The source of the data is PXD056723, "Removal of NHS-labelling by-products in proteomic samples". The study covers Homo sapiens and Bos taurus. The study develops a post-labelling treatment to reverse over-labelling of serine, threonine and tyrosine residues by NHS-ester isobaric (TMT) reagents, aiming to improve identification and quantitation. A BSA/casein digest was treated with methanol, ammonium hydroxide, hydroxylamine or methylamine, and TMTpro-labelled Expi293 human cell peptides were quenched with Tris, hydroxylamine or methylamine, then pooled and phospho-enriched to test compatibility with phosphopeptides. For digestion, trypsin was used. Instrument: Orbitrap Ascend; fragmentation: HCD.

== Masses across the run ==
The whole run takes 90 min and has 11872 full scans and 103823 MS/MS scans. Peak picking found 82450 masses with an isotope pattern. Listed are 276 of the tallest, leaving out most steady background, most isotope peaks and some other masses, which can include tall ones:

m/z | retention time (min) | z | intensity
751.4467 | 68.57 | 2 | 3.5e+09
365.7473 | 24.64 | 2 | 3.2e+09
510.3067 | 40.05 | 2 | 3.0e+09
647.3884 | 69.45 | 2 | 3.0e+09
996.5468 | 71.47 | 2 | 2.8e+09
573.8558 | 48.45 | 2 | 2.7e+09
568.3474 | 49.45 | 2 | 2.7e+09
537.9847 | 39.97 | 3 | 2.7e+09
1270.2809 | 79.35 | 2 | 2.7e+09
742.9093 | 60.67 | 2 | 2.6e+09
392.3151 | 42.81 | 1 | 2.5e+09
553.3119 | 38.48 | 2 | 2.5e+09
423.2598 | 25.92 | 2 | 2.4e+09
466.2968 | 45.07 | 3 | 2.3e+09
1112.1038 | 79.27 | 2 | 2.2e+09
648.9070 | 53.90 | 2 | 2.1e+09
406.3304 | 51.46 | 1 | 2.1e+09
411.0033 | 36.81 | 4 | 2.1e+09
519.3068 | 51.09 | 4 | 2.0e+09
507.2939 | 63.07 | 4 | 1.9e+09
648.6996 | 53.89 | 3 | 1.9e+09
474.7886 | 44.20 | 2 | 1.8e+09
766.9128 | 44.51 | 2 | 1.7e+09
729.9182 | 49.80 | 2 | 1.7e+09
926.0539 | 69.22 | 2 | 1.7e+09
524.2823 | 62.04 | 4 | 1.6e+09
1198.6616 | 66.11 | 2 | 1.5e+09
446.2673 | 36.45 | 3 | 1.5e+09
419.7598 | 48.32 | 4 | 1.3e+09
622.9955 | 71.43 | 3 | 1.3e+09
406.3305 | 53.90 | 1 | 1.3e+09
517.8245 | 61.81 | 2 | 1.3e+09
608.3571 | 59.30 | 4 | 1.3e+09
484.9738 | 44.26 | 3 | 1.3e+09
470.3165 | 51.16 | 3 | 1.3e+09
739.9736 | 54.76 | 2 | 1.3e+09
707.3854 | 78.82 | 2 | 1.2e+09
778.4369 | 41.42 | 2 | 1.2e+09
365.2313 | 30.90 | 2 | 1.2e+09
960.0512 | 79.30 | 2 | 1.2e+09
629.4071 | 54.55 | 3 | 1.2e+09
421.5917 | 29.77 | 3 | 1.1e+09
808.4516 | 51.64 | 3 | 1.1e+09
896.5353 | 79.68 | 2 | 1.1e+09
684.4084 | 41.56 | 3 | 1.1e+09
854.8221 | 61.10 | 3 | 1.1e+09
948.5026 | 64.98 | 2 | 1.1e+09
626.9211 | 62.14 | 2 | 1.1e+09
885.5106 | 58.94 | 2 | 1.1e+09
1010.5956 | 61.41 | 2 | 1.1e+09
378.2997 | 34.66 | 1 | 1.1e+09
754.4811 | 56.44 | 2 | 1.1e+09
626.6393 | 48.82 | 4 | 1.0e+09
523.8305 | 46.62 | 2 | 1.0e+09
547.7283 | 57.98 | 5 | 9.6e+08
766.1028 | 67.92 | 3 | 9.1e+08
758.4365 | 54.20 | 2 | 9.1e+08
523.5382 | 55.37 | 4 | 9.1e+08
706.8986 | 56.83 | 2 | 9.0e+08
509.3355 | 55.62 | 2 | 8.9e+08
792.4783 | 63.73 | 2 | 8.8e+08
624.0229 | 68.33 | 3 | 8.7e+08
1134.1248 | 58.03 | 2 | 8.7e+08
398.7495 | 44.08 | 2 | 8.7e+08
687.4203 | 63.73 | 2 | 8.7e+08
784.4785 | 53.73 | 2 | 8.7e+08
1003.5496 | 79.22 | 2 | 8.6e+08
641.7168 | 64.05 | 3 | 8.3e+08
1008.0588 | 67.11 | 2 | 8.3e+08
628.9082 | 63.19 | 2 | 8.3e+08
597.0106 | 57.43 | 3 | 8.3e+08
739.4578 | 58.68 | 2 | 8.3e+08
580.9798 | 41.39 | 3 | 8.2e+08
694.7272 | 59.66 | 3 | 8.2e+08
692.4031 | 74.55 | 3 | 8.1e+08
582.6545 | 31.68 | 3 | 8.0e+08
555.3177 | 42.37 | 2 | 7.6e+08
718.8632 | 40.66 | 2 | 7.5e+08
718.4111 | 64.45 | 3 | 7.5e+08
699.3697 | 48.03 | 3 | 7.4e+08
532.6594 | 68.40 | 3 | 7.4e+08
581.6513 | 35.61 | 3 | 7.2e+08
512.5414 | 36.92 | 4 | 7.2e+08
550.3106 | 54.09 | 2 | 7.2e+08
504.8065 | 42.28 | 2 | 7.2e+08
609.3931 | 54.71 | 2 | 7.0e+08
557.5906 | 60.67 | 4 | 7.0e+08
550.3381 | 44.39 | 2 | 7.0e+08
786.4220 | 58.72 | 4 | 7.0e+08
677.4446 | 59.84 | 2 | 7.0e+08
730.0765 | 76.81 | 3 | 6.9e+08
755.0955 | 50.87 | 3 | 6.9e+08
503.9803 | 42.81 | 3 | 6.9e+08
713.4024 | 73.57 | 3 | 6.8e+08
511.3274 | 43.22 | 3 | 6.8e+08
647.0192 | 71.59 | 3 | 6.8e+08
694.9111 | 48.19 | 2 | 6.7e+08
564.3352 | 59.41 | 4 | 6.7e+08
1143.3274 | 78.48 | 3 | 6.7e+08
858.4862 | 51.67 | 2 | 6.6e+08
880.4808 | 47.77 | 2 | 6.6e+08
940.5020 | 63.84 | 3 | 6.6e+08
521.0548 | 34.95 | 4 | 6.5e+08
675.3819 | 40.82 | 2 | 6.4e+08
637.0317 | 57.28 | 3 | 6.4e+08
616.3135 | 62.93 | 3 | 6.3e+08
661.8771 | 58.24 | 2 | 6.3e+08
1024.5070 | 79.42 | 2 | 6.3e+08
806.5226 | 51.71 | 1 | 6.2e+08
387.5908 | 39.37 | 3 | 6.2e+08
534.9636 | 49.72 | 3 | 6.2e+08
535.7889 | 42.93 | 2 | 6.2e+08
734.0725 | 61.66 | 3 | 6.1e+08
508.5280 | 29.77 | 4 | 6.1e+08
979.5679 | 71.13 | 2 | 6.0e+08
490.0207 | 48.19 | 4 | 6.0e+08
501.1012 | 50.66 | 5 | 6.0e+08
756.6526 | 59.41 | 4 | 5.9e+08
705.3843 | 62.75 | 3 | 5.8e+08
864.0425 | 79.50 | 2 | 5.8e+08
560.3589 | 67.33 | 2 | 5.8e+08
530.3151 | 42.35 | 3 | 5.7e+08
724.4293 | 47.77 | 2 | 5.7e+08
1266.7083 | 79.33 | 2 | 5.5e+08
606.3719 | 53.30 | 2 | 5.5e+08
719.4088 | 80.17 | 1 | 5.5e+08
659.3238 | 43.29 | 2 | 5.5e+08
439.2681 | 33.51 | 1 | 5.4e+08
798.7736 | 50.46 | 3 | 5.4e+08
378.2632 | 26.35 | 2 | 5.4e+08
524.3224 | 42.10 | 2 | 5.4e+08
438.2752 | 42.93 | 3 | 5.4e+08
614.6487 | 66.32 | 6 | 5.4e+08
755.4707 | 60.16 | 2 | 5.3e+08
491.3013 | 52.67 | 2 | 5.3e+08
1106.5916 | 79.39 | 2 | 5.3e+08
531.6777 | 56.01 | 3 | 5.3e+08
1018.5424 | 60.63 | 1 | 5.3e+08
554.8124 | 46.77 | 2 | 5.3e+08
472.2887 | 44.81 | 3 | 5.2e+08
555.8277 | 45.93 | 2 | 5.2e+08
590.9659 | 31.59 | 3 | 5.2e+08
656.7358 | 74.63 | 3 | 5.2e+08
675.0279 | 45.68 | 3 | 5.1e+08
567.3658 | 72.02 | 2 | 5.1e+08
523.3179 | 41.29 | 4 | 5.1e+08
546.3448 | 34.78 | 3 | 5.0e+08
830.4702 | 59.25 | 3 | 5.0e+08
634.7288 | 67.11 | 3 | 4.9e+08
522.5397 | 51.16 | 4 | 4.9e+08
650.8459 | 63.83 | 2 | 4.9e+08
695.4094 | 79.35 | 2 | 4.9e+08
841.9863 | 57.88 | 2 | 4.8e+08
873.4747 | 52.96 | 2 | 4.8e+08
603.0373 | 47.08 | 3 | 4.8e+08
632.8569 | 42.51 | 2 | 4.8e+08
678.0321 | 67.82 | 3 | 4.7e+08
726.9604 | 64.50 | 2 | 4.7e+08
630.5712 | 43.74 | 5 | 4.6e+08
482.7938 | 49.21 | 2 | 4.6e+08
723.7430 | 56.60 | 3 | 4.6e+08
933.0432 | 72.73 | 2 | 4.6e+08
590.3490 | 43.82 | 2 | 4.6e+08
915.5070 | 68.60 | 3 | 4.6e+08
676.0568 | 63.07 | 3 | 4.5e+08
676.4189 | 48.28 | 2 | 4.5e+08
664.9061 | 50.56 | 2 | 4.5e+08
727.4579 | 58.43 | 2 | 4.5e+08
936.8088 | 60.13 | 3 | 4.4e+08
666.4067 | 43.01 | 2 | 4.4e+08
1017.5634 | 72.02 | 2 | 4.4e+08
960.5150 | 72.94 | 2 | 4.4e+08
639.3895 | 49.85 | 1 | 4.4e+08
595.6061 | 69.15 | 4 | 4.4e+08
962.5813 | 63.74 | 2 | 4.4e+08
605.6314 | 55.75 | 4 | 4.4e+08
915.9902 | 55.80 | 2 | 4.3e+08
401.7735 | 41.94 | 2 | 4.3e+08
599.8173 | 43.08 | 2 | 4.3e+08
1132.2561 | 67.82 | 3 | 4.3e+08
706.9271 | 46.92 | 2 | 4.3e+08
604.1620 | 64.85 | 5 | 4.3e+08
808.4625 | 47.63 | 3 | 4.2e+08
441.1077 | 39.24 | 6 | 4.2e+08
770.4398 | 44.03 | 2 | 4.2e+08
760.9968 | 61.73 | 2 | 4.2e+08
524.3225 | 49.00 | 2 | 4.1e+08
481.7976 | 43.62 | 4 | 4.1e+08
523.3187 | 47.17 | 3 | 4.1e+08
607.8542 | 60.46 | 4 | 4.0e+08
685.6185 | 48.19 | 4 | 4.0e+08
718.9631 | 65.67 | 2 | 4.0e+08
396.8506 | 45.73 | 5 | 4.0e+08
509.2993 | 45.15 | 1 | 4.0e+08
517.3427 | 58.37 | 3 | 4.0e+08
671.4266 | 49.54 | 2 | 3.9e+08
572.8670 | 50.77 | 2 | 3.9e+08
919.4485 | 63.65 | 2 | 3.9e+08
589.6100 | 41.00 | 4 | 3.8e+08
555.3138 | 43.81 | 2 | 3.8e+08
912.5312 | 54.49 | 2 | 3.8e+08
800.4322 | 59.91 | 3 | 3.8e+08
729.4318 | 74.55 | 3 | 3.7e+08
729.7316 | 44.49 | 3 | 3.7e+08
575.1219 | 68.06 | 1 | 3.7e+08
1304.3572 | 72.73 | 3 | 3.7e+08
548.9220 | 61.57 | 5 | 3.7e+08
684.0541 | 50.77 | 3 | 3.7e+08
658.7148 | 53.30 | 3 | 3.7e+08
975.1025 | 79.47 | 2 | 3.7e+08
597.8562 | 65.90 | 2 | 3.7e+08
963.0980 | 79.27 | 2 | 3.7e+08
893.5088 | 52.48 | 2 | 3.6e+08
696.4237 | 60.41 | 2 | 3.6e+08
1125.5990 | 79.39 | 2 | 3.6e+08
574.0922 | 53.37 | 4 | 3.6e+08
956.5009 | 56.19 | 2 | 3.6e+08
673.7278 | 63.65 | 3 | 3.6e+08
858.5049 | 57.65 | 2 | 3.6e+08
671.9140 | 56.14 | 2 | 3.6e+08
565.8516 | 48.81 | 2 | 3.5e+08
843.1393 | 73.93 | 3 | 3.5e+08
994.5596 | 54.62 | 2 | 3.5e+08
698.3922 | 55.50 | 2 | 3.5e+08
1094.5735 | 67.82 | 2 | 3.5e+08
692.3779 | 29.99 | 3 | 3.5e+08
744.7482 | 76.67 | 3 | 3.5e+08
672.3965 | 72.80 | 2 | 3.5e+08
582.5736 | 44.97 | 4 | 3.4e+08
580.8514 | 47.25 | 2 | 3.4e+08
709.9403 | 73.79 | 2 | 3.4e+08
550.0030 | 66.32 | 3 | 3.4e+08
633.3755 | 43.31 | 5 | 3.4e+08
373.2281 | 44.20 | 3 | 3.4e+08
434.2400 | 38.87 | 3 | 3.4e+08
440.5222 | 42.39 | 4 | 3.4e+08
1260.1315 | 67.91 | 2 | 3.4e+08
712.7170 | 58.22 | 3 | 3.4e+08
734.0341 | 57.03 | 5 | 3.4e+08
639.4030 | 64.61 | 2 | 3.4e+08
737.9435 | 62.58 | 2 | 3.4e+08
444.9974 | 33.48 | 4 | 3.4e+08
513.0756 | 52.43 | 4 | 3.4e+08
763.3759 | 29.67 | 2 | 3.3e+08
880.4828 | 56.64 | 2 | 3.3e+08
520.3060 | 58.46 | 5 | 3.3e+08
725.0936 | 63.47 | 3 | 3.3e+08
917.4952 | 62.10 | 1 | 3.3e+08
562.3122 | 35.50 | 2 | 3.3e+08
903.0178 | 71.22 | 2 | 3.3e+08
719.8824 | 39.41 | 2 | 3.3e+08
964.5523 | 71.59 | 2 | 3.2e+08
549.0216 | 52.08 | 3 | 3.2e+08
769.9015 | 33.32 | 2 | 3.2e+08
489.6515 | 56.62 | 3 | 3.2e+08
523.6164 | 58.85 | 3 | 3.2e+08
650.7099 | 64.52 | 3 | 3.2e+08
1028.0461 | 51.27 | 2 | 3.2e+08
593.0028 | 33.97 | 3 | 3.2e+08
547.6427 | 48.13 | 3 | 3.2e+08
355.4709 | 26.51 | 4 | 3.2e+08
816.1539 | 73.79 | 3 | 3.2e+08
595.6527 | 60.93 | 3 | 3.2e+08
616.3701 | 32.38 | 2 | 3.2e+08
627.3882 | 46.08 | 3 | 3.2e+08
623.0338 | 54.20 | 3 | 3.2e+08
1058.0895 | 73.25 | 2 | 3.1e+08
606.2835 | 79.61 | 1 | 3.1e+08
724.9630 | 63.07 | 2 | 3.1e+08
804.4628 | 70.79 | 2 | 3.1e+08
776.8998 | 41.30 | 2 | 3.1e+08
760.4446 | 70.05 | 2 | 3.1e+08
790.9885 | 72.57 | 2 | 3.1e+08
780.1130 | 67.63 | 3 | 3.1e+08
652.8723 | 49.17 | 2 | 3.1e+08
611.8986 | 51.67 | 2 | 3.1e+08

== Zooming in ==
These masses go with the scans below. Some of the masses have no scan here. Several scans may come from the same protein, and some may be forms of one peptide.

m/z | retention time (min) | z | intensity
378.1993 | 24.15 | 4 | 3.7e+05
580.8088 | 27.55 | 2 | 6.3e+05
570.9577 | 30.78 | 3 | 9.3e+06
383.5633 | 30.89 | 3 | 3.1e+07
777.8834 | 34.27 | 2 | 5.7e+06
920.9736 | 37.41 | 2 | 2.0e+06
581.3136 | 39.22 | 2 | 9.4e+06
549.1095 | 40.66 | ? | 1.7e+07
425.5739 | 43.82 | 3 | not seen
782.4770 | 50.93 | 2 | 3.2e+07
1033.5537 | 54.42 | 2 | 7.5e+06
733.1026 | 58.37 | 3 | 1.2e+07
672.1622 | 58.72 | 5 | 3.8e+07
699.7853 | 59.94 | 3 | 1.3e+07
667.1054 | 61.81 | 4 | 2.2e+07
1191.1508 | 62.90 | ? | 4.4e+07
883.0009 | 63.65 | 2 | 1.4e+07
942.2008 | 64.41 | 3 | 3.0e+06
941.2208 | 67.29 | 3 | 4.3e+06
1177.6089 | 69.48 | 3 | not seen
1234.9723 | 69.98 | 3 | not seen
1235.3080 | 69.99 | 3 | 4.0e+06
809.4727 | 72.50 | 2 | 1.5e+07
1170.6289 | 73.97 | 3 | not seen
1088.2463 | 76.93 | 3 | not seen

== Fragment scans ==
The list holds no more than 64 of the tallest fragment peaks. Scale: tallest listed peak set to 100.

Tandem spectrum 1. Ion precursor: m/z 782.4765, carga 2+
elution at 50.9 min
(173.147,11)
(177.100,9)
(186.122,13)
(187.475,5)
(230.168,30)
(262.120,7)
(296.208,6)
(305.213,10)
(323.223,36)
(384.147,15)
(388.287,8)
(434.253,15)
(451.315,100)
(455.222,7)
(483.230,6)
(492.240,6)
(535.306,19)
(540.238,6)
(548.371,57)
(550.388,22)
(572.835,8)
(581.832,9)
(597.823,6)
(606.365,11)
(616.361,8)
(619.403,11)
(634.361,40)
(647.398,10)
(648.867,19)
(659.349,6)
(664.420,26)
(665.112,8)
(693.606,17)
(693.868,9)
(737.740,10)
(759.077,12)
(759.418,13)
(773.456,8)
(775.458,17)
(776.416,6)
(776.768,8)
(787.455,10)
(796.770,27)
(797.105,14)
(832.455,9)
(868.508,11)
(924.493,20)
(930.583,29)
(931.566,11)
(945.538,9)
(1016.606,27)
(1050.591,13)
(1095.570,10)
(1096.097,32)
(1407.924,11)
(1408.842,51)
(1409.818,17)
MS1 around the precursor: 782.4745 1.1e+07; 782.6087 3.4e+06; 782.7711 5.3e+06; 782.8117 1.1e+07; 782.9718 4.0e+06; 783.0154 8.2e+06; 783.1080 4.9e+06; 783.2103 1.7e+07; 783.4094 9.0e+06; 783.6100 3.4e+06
Sequence: (tmtpro)-ETVPTLAPK(tmtpro)
How sure: 99%
Alternatives: -
Source protein: PEST proteolytic signal-containing nuclear protein (PCNP, Q8WW12)
Identified fragments: tag ion (305.21); b1 (434.25); y1 (451.32); b2 (535.31); y2 (548.37); a3 (606.37); b3-18 (616.36); y3 (619.40); b3 (634.36); prec-18^2+ (773.46); b5 (832.46); y6 (930.58); b6 (945.54); b7 (1016.61)

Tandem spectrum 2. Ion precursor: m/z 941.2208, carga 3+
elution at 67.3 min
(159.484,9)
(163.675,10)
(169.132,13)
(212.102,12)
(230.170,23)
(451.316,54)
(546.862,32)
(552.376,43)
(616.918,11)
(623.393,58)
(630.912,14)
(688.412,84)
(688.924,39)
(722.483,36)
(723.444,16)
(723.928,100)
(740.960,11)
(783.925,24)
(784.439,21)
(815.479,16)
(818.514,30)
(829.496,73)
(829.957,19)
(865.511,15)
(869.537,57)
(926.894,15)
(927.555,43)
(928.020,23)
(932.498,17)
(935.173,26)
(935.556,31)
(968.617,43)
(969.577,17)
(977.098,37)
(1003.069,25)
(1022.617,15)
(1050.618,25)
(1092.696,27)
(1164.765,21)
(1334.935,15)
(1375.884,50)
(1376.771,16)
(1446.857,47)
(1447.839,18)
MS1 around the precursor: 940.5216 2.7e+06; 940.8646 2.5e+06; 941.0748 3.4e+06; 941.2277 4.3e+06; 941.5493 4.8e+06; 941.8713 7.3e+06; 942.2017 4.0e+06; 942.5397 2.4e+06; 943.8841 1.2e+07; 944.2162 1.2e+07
Sequence: (tmtpro)-QK(tmtpro)LNPADAPNPVVFVATK(tmtpro)
How sure: 99%
Alternatives: -
Source protein: Metastasis-associated protein MTA2 (MTA2, O94776)
Identified fragments: y1 (451.32); b4^2+ (546.86); y2 (552.38); y3 (623.39); b6^2+ (630.91); b7^2+ (688.41); y4 (722.48); b8^2+ (723.93); b10^2+ (829.50); y14^2+ (865.51); y5 (869.54); b12^2+ (927.56); prec-17^3+ (935.56); y6 (968.62); b13^2+ (977.10); b14^2+ (1050.62); b4 (1092.70); b8 (1446.86)

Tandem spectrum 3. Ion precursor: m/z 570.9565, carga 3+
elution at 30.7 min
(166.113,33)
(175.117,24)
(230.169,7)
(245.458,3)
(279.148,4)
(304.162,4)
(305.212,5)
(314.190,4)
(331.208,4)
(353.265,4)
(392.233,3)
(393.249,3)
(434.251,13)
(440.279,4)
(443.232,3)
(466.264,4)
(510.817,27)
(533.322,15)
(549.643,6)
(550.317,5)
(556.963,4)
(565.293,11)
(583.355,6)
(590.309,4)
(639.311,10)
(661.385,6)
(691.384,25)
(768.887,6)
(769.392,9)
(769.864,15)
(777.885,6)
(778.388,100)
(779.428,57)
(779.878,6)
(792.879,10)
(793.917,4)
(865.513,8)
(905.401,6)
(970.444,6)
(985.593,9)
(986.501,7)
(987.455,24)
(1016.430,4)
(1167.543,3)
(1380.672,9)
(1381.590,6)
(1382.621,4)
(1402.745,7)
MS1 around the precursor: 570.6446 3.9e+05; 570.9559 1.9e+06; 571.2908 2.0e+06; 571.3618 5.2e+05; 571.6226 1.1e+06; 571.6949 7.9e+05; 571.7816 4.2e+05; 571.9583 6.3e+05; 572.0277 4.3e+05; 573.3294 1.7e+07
Sequence: (tmtpro)-EVQQGEEFERR
How sure: 99%
Alternatives: -
Source protein: Adenylate kinase isoenzyme 1 (AK1, P00568)
Identified fragments: y2^2+ (166.11); y1 (175.12); y4^2+ (304.16); tag ion (305.21); y2-17 (314.19); b1 (434.25); y3-17 (443.23); b2 (533.32); prec-17^3+ (565.29); y4-17 (590.31); y10^2+ (639.31); b3 (661.39); b10^2+ (768.89); b10^2+ isotope (769.39); y7-17 (905.40); b9 (1380.67)

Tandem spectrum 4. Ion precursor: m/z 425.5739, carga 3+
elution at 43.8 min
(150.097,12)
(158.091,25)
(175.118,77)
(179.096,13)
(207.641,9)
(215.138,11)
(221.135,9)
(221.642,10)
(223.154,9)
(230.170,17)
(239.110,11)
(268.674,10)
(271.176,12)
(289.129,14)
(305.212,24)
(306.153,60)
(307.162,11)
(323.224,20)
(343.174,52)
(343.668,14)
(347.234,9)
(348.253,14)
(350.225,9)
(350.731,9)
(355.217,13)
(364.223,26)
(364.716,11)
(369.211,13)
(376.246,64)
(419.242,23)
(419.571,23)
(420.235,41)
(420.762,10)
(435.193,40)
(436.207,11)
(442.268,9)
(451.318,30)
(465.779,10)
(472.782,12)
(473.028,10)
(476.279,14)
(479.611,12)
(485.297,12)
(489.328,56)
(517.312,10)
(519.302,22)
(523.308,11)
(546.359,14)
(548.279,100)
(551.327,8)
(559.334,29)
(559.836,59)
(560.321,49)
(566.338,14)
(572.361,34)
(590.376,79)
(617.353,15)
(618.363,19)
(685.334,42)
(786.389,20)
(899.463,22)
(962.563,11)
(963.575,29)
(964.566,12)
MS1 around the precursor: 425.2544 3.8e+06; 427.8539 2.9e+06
Sequence: (tmtpro)-ALTHLEMR
How sure: 99%
Alternatives: -
Source protein: Metastasis-associated protein MTA2 (MTA2, O94776)
Identified fragments: y1-17 (158.09); y1 (175.12); int. LT (215.14); int. TH (239.11); y2-17 (289.13); tag ion (305.21); y2 (306.15); y5^2+ (343.17); a1 (348.25); b4-18^2+ (355.22); b4^2+ (364.22); b1 (376.25); prec-18^3+ (419.57); b5^2+ (420.76); y3 (435.19); b6-18^2+ (476.28); b2 (489.33); y4 (548.28); b3-18 (572.36); b3 (590.38); y5 (685.33); y6 (786.39); y7 (899.46)

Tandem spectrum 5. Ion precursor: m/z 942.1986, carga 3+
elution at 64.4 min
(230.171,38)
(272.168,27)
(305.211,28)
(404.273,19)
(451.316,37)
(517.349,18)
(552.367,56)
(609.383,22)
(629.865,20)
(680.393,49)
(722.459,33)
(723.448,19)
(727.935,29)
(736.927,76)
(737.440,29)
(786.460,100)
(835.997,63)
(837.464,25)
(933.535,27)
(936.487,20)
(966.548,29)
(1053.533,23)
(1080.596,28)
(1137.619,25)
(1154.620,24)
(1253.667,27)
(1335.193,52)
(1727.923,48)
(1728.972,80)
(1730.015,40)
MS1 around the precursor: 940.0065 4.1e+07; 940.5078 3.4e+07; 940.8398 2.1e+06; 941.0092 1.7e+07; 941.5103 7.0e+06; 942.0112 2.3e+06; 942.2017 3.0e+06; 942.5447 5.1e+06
Sequence: (tmtpro)-K(tmtpro)STGFETLVVTSEDGITK(tmtpro)
How sure: 99%
Alternatives: -
Source protein: Enoyl-CoA delta isomerase 2 (ECI2, O75521)
Identified fragments: tag ion (305.21); b2-17^2+ (404.27); y1 (451.32); y2 (552.37); b6^2+ (629.87); b7^2+ (680.39); y4 (722.46); b8-18^2+ (727.94); b8^2+ (736.93); b9^2+ (786.46); b10^2+ (836.00); y6 (966.55); b15^2+ (1080.60); y8 (1154.62); y9 (1253.67)

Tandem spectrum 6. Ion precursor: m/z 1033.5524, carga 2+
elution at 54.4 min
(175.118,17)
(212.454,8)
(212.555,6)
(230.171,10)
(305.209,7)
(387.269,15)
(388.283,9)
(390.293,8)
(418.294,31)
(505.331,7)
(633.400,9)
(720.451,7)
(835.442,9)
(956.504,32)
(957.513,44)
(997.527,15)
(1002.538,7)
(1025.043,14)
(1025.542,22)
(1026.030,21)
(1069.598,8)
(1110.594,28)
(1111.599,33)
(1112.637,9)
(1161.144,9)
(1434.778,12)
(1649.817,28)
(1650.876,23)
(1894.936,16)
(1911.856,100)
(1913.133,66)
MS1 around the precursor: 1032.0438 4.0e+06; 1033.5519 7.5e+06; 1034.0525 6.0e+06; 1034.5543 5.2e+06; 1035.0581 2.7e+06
Sequence: (tmtpro)-ISQSNYIPTQQDVLR
How sure: 99%
Alternatives: -
Source protein: Guanine nucleotide-binding protein G(i) subunit alpha-3 (GNAI3, P08754)
Identified fragments: y1 (175.12); y3 (387.27); b1 (418.29); b2 (505.33); b3 (633.40); y8 (956.50); b6 (997.53); prec-17^2+ (1025.04); prec-17^2+ isotope (1025.54); y9 (1069.60); b7 (1110.59); b7 isotope (1111.60)

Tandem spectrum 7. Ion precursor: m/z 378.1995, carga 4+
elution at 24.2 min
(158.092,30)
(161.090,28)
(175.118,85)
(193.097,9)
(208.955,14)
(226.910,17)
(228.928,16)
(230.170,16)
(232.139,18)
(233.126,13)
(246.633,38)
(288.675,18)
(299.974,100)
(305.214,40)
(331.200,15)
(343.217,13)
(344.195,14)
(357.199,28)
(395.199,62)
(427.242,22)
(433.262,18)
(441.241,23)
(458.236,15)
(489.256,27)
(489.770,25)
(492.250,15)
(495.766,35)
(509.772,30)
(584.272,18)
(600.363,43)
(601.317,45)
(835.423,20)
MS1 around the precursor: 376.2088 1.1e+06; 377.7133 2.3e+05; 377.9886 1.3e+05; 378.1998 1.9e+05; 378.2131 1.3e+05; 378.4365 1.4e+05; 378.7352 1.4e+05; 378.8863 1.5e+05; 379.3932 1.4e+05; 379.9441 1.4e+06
Sequence: (tmtpro)-GAYREHPYGR
How sure: 99%
Alternatives: -
Source protein: KH domain-containing, RNA-binding, signal transduction-associated protein 1 (KHDRBS1, Q07666)
Identified fragments: y1-17 (158.09); y1 (175.12); y2 (232.14); y4^2+ (246.63); tag ion (305.21); y3 (395.20); b2 (433.26); b5^2+ (441.24); y4 (492.25); b6^2+ (509.77)

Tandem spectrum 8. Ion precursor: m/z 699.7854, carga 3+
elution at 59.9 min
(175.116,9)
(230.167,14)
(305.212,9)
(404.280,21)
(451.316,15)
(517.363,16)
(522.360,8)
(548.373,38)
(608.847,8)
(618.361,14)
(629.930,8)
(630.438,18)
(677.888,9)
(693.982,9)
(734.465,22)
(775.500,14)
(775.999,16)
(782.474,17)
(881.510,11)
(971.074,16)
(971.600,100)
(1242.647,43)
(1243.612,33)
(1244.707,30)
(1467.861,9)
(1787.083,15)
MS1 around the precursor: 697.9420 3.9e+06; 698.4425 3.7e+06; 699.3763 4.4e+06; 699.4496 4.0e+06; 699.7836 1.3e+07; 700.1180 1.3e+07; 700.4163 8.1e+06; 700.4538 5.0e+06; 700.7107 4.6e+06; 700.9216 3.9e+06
Sequence: (tmtpro)-VLIPVK(tmtpro)QYPK(tmtpro)
How sure: 99%
Alternatives: -
Source protein: KH domain-containing, RNA-binding, signal transduction-associated protein 1 (KHDRBS1, Q07666) (or a close relative)
Identified fragments: tag ion (305.21); b1 (404.28); y1 (451.32); b2 (517.36); y2 (548.37); b6^2+ (629.93); b3 (630.44); b7^2+ (693.98); y7^2+ (734.47); b8^2+ (775.50); b8^2+ isotope (776.00); y8-17^2+ (782.47)

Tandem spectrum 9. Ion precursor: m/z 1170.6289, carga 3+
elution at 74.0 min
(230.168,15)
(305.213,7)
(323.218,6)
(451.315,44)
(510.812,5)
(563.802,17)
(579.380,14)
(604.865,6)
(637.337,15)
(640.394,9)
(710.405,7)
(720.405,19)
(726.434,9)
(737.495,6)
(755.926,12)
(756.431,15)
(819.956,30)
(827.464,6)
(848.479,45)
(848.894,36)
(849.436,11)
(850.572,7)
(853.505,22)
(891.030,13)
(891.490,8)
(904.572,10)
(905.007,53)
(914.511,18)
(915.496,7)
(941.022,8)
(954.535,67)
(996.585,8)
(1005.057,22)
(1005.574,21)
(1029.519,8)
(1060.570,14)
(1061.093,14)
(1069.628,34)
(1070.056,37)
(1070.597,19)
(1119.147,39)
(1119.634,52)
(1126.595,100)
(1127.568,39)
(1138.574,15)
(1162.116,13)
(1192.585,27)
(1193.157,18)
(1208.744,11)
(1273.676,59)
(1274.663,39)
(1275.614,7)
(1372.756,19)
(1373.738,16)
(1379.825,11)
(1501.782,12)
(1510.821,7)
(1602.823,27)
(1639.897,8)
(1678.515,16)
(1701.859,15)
Sequence: (tmtpro)-K(tmtpro)LTAGEAC(cam)AQGLVTEVFPDSTFQK(tmtpro)
How sure: 99%
Alternatives: -
Source protein: Enoyl-CoA delta isomerase 2 (ECI2, O75521)
Identified fragments: tag ion (305.21); y1 (451.32); y7^2+ (563.80); y2 (579.38); b6^2+ (604.87); y8^2+ (637.34); b7^2+ (640.39); b8^2+ (720.41); y3 (726.43); b9^2+ (755.93); b9^2+ isotope (756.43); b10^2+ (819.96); b11^2+ (848.48); b12^2+ (905.01); y5 (914.51); b13^2+ (954.54); b14^2+ (1005.06); b15-18^2+ (1060.57); b15-17^2+ (1061.09); b16^2+ (1119.15); y7 (1126.60); b6 (1208.74); y8 (1273.68); y9 (1372.76); y10 (1501.78); b9 (1510.82); y11 (1602.82); y12 (1701.86)

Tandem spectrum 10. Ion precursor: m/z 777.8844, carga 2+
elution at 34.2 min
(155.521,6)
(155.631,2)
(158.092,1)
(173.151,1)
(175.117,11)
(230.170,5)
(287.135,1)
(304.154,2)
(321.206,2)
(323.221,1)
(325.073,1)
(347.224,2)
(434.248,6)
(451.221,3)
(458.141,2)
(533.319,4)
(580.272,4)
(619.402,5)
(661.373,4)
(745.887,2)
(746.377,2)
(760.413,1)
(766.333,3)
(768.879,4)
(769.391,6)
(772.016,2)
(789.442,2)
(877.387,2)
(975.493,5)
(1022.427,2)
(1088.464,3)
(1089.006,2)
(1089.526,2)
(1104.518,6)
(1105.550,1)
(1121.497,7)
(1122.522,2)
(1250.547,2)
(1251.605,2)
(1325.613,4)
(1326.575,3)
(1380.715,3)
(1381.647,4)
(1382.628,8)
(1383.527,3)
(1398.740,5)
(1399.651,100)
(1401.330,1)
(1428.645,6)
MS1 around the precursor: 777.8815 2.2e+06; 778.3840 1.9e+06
Against scan 3, this peptide measures about 156.09 Da lighter. Shared peaks include scan 3's b1, b2, b3 and y1.
Sequence: (tmtpro)-EVQQGEEFER
How sure: 99%
Alternatives: -
Source protein: Adenylate kinase isoenzyme 1 (AK1, P00568)
Identified fragments: y1-17 (158.09); y1 (175.12); y2-17 (287.14); y2 (304.15); b1 (434.25); y3 (451.22); b2 (533.32); y4 (580.27); b3 (661.37); y6 (766.33); prec-18^2+ (768.88); prec-17^2+ (769.39); b4 (789.44); b6 (975.49); y8 (1022.43); b7 (1104.52); y9 (1121.50); b8 (1251.61)

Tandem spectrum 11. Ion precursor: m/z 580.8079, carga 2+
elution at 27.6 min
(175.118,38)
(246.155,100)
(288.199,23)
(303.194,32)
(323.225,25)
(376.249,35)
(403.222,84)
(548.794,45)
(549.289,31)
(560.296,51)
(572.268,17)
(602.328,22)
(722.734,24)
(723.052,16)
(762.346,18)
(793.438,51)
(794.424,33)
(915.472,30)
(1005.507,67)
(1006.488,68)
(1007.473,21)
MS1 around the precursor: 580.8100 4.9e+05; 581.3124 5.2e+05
Sequence: no reliable match

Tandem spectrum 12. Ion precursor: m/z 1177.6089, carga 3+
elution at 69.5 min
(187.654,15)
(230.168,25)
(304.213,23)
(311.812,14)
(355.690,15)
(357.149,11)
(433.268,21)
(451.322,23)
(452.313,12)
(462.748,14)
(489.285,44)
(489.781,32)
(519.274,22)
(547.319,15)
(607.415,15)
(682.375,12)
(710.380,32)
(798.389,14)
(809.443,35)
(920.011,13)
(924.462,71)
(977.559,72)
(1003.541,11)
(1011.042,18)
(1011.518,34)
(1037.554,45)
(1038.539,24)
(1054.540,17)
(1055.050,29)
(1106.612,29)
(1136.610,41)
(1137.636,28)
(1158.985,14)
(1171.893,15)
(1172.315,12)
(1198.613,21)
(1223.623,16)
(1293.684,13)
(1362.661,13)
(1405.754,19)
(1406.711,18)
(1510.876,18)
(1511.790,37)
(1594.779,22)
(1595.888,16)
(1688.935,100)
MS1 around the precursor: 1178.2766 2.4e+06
Sequence: (tmtpro)-QNYVDLVSSLSPSLESSSQVEPGTDRK(tmtpro)
How sure: 99%
Alternatives: -
Source protein: Enoyl-CoA delta isomerase 2 (ECI2, O75521)
Identified fragments: y2^2+ (304.21); b1 (433.27); y1 (451.32); y6^2+ (489.29); b2 (547.32); y2 (607.42); a3 (682.38); b3 (710.38); b4 (809.44); b5 (924.46); y6 (977.56); y16^2+ (1011.04); b6 (1037.55); y17^2+ (1054.54); y17^2+ isotope (1055.05); y7 (1106.61); b7 (1136.61); b9-17 (1293.68); b10-18 (1405.75)

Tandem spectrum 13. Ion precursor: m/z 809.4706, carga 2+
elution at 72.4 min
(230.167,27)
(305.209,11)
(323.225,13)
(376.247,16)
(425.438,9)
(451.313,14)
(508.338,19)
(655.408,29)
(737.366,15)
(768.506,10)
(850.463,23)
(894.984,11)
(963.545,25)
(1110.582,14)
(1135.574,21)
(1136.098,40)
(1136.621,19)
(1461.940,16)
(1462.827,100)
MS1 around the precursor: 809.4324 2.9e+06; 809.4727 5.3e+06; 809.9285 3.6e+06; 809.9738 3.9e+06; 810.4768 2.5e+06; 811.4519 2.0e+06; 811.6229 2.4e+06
Sequence: (tmtpro)-ATEMLIFGK(tmtpro)
How sure: 99%
Alternatives: -
Source protein: Enoyl-CoA delta isomerase 2 (ECI2, O75521)
Identified fragments: b1 (376.25); y1 (451.31); y2 (508.34); y3 (655.41); b4 (737.37); y4 (768.51); b5 (850.46); b6 (963.55)

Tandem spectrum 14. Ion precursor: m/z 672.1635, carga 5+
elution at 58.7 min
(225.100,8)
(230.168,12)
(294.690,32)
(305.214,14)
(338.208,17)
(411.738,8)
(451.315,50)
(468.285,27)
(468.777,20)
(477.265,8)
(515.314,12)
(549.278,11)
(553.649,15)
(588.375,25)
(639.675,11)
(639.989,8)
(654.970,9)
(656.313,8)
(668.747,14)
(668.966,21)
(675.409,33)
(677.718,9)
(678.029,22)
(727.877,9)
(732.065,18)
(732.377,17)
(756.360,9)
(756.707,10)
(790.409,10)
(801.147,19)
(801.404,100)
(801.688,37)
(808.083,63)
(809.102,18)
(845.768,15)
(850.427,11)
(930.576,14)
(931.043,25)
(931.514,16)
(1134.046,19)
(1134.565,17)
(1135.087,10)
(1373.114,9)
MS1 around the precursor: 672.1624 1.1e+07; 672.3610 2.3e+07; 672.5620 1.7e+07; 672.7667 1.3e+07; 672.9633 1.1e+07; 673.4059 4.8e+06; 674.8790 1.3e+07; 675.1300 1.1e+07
Sequence: (tmtpro)-GDSK(tmtpro)K(tmtpro)DDEENYLDLFSHK(tmtpro)
How sure: 99%
Alternatives: -
Source protein: KH domain-containing, RNA-binding, signal transduction-associated protein 1 (KHDRBS1, Q07666)
Identified fragments: y2^2+ (294.69); tag ion (305.21); y3^2+ (338.21); y4^2+ (411.74); y1 (451.32); y5^2+ (468.29); b2 (477.27); b6^3+ (515.31); b7^3+ (553.65); y2 (588.38); b9^3+ (639.68); prec-17^5+ (668.75); y3 (675.41); b11^3+ (732.07); b13^3+ (808.08); b14^3+ (845.77)

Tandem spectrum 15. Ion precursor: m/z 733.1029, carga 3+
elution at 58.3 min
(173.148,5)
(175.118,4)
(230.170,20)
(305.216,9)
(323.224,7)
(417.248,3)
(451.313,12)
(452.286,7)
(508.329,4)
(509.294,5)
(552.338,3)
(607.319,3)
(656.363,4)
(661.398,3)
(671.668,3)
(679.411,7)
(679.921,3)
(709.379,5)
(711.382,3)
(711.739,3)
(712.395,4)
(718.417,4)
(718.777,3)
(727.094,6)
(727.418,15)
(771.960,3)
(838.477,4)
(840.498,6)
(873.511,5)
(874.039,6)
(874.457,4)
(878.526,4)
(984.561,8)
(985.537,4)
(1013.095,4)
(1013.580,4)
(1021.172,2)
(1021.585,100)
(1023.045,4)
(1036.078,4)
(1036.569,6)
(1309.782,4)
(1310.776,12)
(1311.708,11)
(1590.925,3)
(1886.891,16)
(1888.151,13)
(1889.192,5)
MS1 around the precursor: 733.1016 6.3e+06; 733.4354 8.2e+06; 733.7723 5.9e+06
Sequence: (tmtpro)-FGFAIGSQTTK(tmtpro)K(tmtpro)
How sure: 99%
Alternatives: -
Source protein: PEST proteolytic signal-containing nuclear protein (PCNP, Q8WW12)
Identified fragments: y1 (451.31); b1 (452.29); b2 (509.29); b3 (656.36); y7^2+ (679.41); b4-18 (709.38); prec-18^3+ (727.09); b4 (727.42); b5 (840.50); y11^2+ (873.51); b7 (984.56)

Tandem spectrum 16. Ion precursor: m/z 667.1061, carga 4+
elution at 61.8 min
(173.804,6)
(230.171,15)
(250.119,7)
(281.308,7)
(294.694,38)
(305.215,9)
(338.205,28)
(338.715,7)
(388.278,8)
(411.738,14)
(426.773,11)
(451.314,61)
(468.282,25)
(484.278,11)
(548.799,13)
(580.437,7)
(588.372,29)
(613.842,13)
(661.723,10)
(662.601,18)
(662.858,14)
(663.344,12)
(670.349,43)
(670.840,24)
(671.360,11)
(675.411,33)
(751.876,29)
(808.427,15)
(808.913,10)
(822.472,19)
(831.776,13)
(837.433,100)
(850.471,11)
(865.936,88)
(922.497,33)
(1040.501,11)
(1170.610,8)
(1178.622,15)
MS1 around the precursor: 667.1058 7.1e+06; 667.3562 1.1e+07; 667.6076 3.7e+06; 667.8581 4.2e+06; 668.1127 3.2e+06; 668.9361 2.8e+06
Relative to scan 14, this peptide measures about 691.39 Da lighter. Shared peaks include scan 14's y1, y2, y2^2+, y3, y3^2+, y4^2+ and y5^2+.
Sequence: (tmtpro)-K(tmtpro)DDEENYLDLFSHK(tmtpro)
How sure: 99%
Alternatives: -
Source protein: KH domain-containing, RNA-binding, signal transduction-associated protein 1 (KHDRBS1, Q07666)
Identified fragments: y2^2+ (294.69); y3^2+ (338.21); y4^2+ (411.74); b2^2+ (426.77); y1 (451.31); y5^2+ (468.28); b3^2+ (484.28); b4^2+ (548.80); y2 (588.37); prec-18^4+ (662.60); prec-17^4+ (662.86); b6^2+ (670.35); y3 (675.41); b7^2+ (751.88); b8^2+ (808.43); y4 (822.47); b9^2+ (865.94); b10^2+ (922.50)

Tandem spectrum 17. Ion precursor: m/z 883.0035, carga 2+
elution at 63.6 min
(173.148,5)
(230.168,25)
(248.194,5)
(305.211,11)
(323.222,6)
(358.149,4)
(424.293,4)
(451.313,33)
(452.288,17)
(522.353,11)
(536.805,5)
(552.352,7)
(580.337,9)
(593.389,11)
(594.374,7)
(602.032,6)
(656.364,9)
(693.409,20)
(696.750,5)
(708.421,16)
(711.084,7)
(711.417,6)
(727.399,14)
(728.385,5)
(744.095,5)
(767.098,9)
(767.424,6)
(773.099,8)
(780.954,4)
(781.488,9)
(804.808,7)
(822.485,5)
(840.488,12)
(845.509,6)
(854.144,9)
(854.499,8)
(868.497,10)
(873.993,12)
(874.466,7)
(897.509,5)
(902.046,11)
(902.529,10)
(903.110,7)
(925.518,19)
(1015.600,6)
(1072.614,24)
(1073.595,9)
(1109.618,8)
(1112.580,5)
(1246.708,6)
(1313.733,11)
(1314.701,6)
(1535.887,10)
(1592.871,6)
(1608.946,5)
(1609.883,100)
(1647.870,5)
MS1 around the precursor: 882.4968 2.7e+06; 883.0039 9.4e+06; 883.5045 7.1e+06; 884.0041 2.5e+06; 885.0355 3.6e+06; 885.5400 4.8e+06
Against scan 15, this peptide measures about 432.29 Da lighter. Recurring here: that scan's b1, b3, b5 and y1.
Sequence: (tmtpro)-FGFAIGSQTTK(tmtpro)
How sure: 99%
Alternatives: -
Source protein: PEST proteolytic signal-containing nuclear protein (PCNP, Q8WW12)
Identified fragments: tag ion (305.21); a1 (424.29); y1 (451.31); b1 (452.29); b3 (656.36); b4 (727.40); y4 (781.49); b5-18 (822.49); b5 (840.49); y5 (868.50); prec-18^2+ (873.99); b6 (897.51); y6 (925.52); b8 (1112.58); y10 (1313.73); b10 (1314.70)

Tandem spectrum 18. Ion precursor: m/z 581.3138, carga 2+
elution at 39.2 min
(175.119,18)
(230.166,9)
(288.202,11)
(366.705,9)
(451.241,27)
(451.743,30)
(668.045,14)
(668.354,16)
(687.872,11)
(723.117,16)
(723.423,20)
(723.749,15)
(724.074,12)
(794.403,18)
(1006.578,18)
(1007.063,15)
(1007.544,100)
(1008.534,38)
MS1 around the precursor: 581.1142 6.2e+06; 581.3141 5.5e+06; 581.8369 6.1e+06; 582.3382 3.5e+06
Sequence: no peptide assigned

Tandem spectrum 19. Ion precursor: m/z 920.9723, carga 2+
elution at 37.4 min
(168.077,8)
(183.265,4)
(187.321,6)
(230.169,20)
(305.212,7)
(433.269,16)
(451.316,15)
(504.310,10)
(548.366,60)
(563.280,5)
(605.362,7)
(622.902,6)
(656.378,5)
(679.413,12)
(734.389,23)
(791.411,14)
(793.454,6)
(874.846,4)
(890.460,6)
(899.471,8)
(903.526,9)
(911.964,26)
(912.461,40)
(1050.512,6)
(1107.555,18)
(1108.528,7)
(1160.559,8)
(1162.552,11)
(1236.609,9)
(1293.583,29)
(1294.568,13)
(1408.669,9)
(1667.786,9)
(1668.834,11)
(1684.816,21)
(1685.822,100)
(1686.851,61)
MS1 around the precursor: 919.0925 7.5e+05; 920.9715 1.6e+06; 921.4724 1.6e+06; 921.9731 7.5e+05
Sequence: (tmtpro)-QATEGPC(cam)NMPK(tmtpro)
How sure: 99%
Alternatives: -
Source protein: Enoyl-CoA delta isomerase 2 (ECI2, O75521)
Identified fragments: tag ion (305.21); b1 (433.27); y1 (451.32); b2 (504.31); y2 (548.37); b3 (605.36); y3 (679.41); b4 (734.39); b5 (791.41); y4 (793.45); prec-18^2+ (911.96); prec-17^2+ (912.46); y7 (1107.56); b8 (1162.55); y8 (1236.61); b9 (1293.58); y10 (1408.67)

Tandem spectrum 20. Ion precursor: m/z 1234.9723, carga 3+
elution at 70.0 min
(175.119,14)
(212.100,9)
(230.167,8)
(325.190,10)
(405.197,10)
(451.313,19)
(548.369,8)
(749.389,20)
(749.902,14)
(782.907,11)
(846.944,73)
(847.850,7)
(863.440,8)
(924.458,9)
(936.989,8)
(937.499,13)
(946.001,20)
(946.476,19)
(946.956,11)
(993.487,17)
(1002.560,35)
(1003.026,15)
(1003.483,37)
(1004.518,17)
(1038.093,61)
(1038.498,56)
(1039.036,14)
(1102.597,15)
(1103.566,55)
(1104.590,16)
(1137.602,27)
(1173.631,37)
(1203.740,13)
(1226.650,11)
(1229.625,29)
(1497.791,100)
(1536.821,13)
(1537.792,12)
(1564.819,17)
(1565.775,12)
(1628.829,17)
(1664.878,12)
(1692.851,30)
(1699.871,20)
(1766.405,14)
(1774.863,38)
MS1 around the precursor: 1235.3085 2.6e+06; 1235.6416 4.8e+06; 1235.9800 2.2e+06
Sequence: (tmtpro)-ERESFLAPSSGVQPTLAMPNIAVGQNVTVTER
How sure: 90%
Alternatives: -
Source protein: Desmoglein-2 (DSG2, Q14126)
Identified fragments: y1 (175.12); int. PN (212.10); y14^2+ (749.39); b12^2+ (782.91); b13^2+ (846.94); b15-18^2+ (936.99); b15-17^2+ (937.50); b15^2+ (946.00); y8 (946.48); y10 (1102.60); b18^2+ (1103.57); b7 (1137.60); y11 (1173.63); y24-17^2+ (1226.65); y14 (1497.79); a12 (1536.82); b12 (1564.82); y15 (1628.83); a13 (1664.88); b13 (1692.85); y16 (1699.87)

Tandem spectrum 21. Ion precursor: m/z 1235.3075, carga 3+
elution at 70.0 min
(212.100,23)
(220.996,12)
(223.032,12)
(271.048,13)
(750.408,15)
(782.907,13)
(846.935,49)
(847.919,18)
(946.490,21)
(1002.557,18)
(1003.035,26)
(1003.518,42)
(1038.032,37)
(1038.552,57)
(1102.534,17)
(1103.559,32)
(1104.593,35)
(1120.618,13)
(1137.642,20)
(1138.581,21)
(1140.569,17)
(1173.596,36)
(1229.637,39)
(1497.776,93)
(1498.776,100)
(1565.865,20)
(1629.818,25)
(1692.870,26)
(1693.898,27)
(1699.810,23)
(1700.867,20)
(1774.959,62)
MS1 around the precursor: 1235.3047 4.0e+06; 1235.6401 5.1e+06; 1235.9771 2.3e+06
Compared with scan 20, this peptide measures about 1.01 Da heavier. The peaks in common include that scan's b12^2+, b13, b13^2+, b18^2+ and y8. Moved by the same mass: that scan's y14 to 1498.78, y15 to 1629.82, y16 to 1700.87.
Sequence: (tmtpro)-ERESFLAPSSGVQPTLAMPN(deam)IAVGQNVTVTER
How sure: 50%
Alternatives: (tmtpro)-ERESFLAPSSGVQPTLAMPNIAVGQNVTVTER isolated at M+1 20%
The 1 Da shift has two readings: isotope or deamidation.
Source protein: Desmoglein-2 (DSG2, Q14126), if the peptide is right
Identified fragments, taking the likeliest candidate: b12^2+ (782.91); b13^2+ (846.94); y8 (946.49); b16^2+ (1002.56); y9 (1003.52); b17^2+ (1038.03); b18^2+ (1103.56); b7-17 (1120.62); b7 (1137.64); y11 (1173.60); prec-17^3+ (1229.64); y14 (1498.78); y15 (1629.82); b13 (1692.87); y16 (1700.87)

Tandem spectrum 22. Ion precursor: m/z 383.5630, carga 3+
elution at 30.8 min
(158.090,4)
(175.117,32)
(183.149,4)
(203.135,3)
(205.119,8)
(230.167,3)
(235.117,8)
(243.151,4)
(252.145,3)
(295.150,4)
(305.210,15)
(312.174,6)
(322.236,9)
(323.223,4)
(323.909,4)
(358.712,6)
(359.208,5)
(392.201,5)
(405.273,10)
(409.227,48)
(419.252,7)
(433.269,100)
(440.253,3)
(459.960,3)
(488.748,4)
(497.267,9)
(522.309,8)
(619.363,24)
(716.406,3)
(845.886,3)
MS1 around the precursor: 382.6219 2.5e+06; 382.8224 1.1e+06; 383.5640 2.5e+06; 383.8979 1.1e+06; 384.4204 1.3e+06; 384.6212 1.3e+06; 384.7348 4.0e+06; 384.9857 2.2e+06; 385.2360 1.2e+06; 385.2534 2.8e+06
Sequence: (tmtpro)-QPPLPHR
How sure: 99%
Alternatives: -
Source protein: KH domain-containing, RNA-binding, signal transduction-associated protein 1 (KHDRBS1, Q07666)
Identified fragments: y1-17 (158.09); y1 (175.12); y3^2+ (205.12); int. PH (235.12); y2-17 (295.15); tag ion (305.21); y2 (312.17); y6^2+ (358.71); y3-17 (392.20); a1 (405.27); y3 (409.23); b1 (433.27); y4 (522.31); y5 (619.36); y6 (716.41)

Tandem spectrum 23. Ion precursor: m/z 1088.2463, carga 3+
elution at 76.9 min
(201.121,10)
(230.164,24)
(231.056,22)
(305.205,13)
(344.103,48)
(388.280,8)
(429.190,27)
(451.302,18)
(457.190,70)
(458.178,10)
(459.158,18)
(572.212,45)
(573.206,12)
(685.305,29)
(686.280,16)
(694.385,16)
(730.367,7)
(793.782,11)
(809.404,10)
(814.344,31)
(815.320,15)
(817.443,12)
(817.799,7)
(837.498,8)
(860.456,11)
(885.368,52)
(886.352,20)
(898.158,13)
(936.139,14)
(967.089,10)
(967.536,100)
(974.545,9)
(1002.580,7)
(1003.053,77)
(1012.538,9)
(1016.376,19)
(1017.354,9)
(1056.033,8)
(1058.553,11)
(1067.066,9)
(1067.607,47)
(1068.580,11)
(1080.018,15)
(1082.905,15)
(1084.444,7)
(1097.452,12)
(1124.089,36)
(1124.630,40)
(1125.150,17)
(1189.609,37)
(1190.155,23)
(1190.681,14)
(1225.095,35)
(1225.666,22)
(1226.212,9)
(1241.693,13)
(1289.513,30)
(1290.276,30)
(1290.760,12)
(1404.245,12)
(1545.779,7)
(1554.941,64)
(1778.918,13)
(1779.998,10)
Sequence: (ac)-ADDIDIEAMLEAPYK(tmtpro)K(tmtpro)DENK(tmtpro)
How sure: 90%
Alternatives: -
Source protein: RNA-binding protein 39 (RBM39, Q14498)
Identified fragments: b3 (344.10); a4 (429.19); b4 (457.19); b5 (572.21); b6 (685.31); y3 (694.39); b7 (814.34); y6^2+ (837.50); b8 (885.37); y10^2+ (1067.61)

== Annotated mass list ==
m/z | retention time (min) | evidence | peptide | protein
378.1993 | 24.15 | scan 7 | (tmtpro)-GAYREHPYGR | KHDRBS1
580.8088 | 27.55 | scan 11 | not assigned | -
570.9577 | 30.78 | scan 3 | (tmtpro)-EVQQGEEFERR | AK1
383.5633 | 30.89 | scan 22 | (tmtpro)-QPPLPHR | KHDRBS1
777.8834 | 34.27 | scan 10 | (tmtpro)-EVQQGEEFER | AK1
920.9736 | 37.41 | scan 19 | (tmtpro)-QATEGPC(cam)NMPK(tmtpro) | ECI2
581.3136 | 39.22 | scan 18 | not assigned | -
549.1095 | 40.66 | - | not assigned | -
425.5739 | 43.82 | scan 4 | (tmtpro)-ALTHLEMR | MTA2
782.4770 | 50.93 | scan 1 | (tmtpro)-ETVPTLAPK(tmtpro) | PCNP
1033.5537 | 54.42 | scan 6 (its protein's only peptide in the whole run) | (tmtpro)-ISQSNYIPTQQDVLR | GNAI3 (rests on one peptide)
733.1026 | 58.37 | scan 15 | (tmtpro)-FGFAIGSQTTK(tmtpro)K(tmtpro) | PCNP
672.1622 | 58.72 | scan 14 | (tmtpro)-GDSK(tmtpro)K(tmtpro)DDEENYLDLFSHK(tmtpro) | KHDRBS1
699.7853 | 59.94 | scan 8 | (tmtpro)-VLIPVK(tmtpro)QYPK(tmtpro) | KHDRBS1 (or a close relative)
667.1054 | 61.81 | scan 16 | (tmtpro)-K(tmtpro)DDEENYLDLFSHK(tmtpro) | KHDRBS1
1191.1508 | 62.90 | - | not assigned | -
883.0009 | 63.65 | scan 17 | (tmtpro)-FGFAIGSQTTK(tmtpro) | PCNP
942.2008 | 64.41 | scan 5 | (tmtpro)-K(tmtpro)STGFETLVVTSEDGITK(tmtpro) | ECI2
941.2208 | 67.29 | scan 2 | (tmtpro)-QK(tmtpro)LNPADAPNPVVFVATK(tmtpro) | MTA2
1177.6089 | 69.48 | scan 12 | (tmtpro)-QNYVDLVSSLSPSLESSSQVEPGTDRK(tmtpro) | ECI2
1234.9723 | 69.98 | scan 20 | (tmtpro)-ERESFLAPSSGVQPTLAMPNIAVGQNVTVTER | DSG2
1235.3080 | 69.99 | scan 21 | (tmtpro)-ERESFLAPSSGVQPTLAMPN(deam)IAVGQNVTVTER (uncertain) | DSG2, if the peptide is right
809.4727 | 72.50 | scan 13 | (tmtpro)-ATEMLIFGK(tmtpro) | ECI2
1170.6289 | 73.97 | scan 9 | (tmtpro)-K(tmtpro)LTAGEAC(cam)AQGLVTEVFPDSTFQK(tmtpro) | ECI2
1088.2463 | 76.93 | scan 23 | (ac)-ADDIDIEAMLEAPYK(tmtpro)K(tmtpro)DENK(tmtpro) | RBM39

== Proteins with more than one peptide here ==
- Scans 1, 15 and 17: 3 peptides of PEST proteolytic signal-containing nuclear protein (PCNP, Q8WW12). These scans cover residues 71-82 and 97-105 of its 178 residues.
- Scans 2 and 4: 2 peptides of Metastasis-associated protein MTA2 (MTA2, O94776). These scans cover residues 594-611 and 619-626 of its 668 residues.
- Scans 3 and 10: 2 peptides of Adenylate kinase isoenzyme 1 (AK1, P00568). These scans cover residues 98-108 of its 194 residues.
- Scans 5, 9, 12, 13 and 19: 5 peptides of Enoyl-CoA delta isomerase 2 (ECI2, O75521). These scans cover residues 71-81, 109-152 and 296-328 of its 394 residues.
- Scans 7, 8, 14, 16 and 22: 5 peptides of KH domain-containing, RNA-binding, signal transduction-associated protein 1 (KHDRBS1, Q07666). These scans cover residues 37-43, 135-152, 160-169 and 433-442 of its 443 residues. 1 of the peptides could also come from a close relative.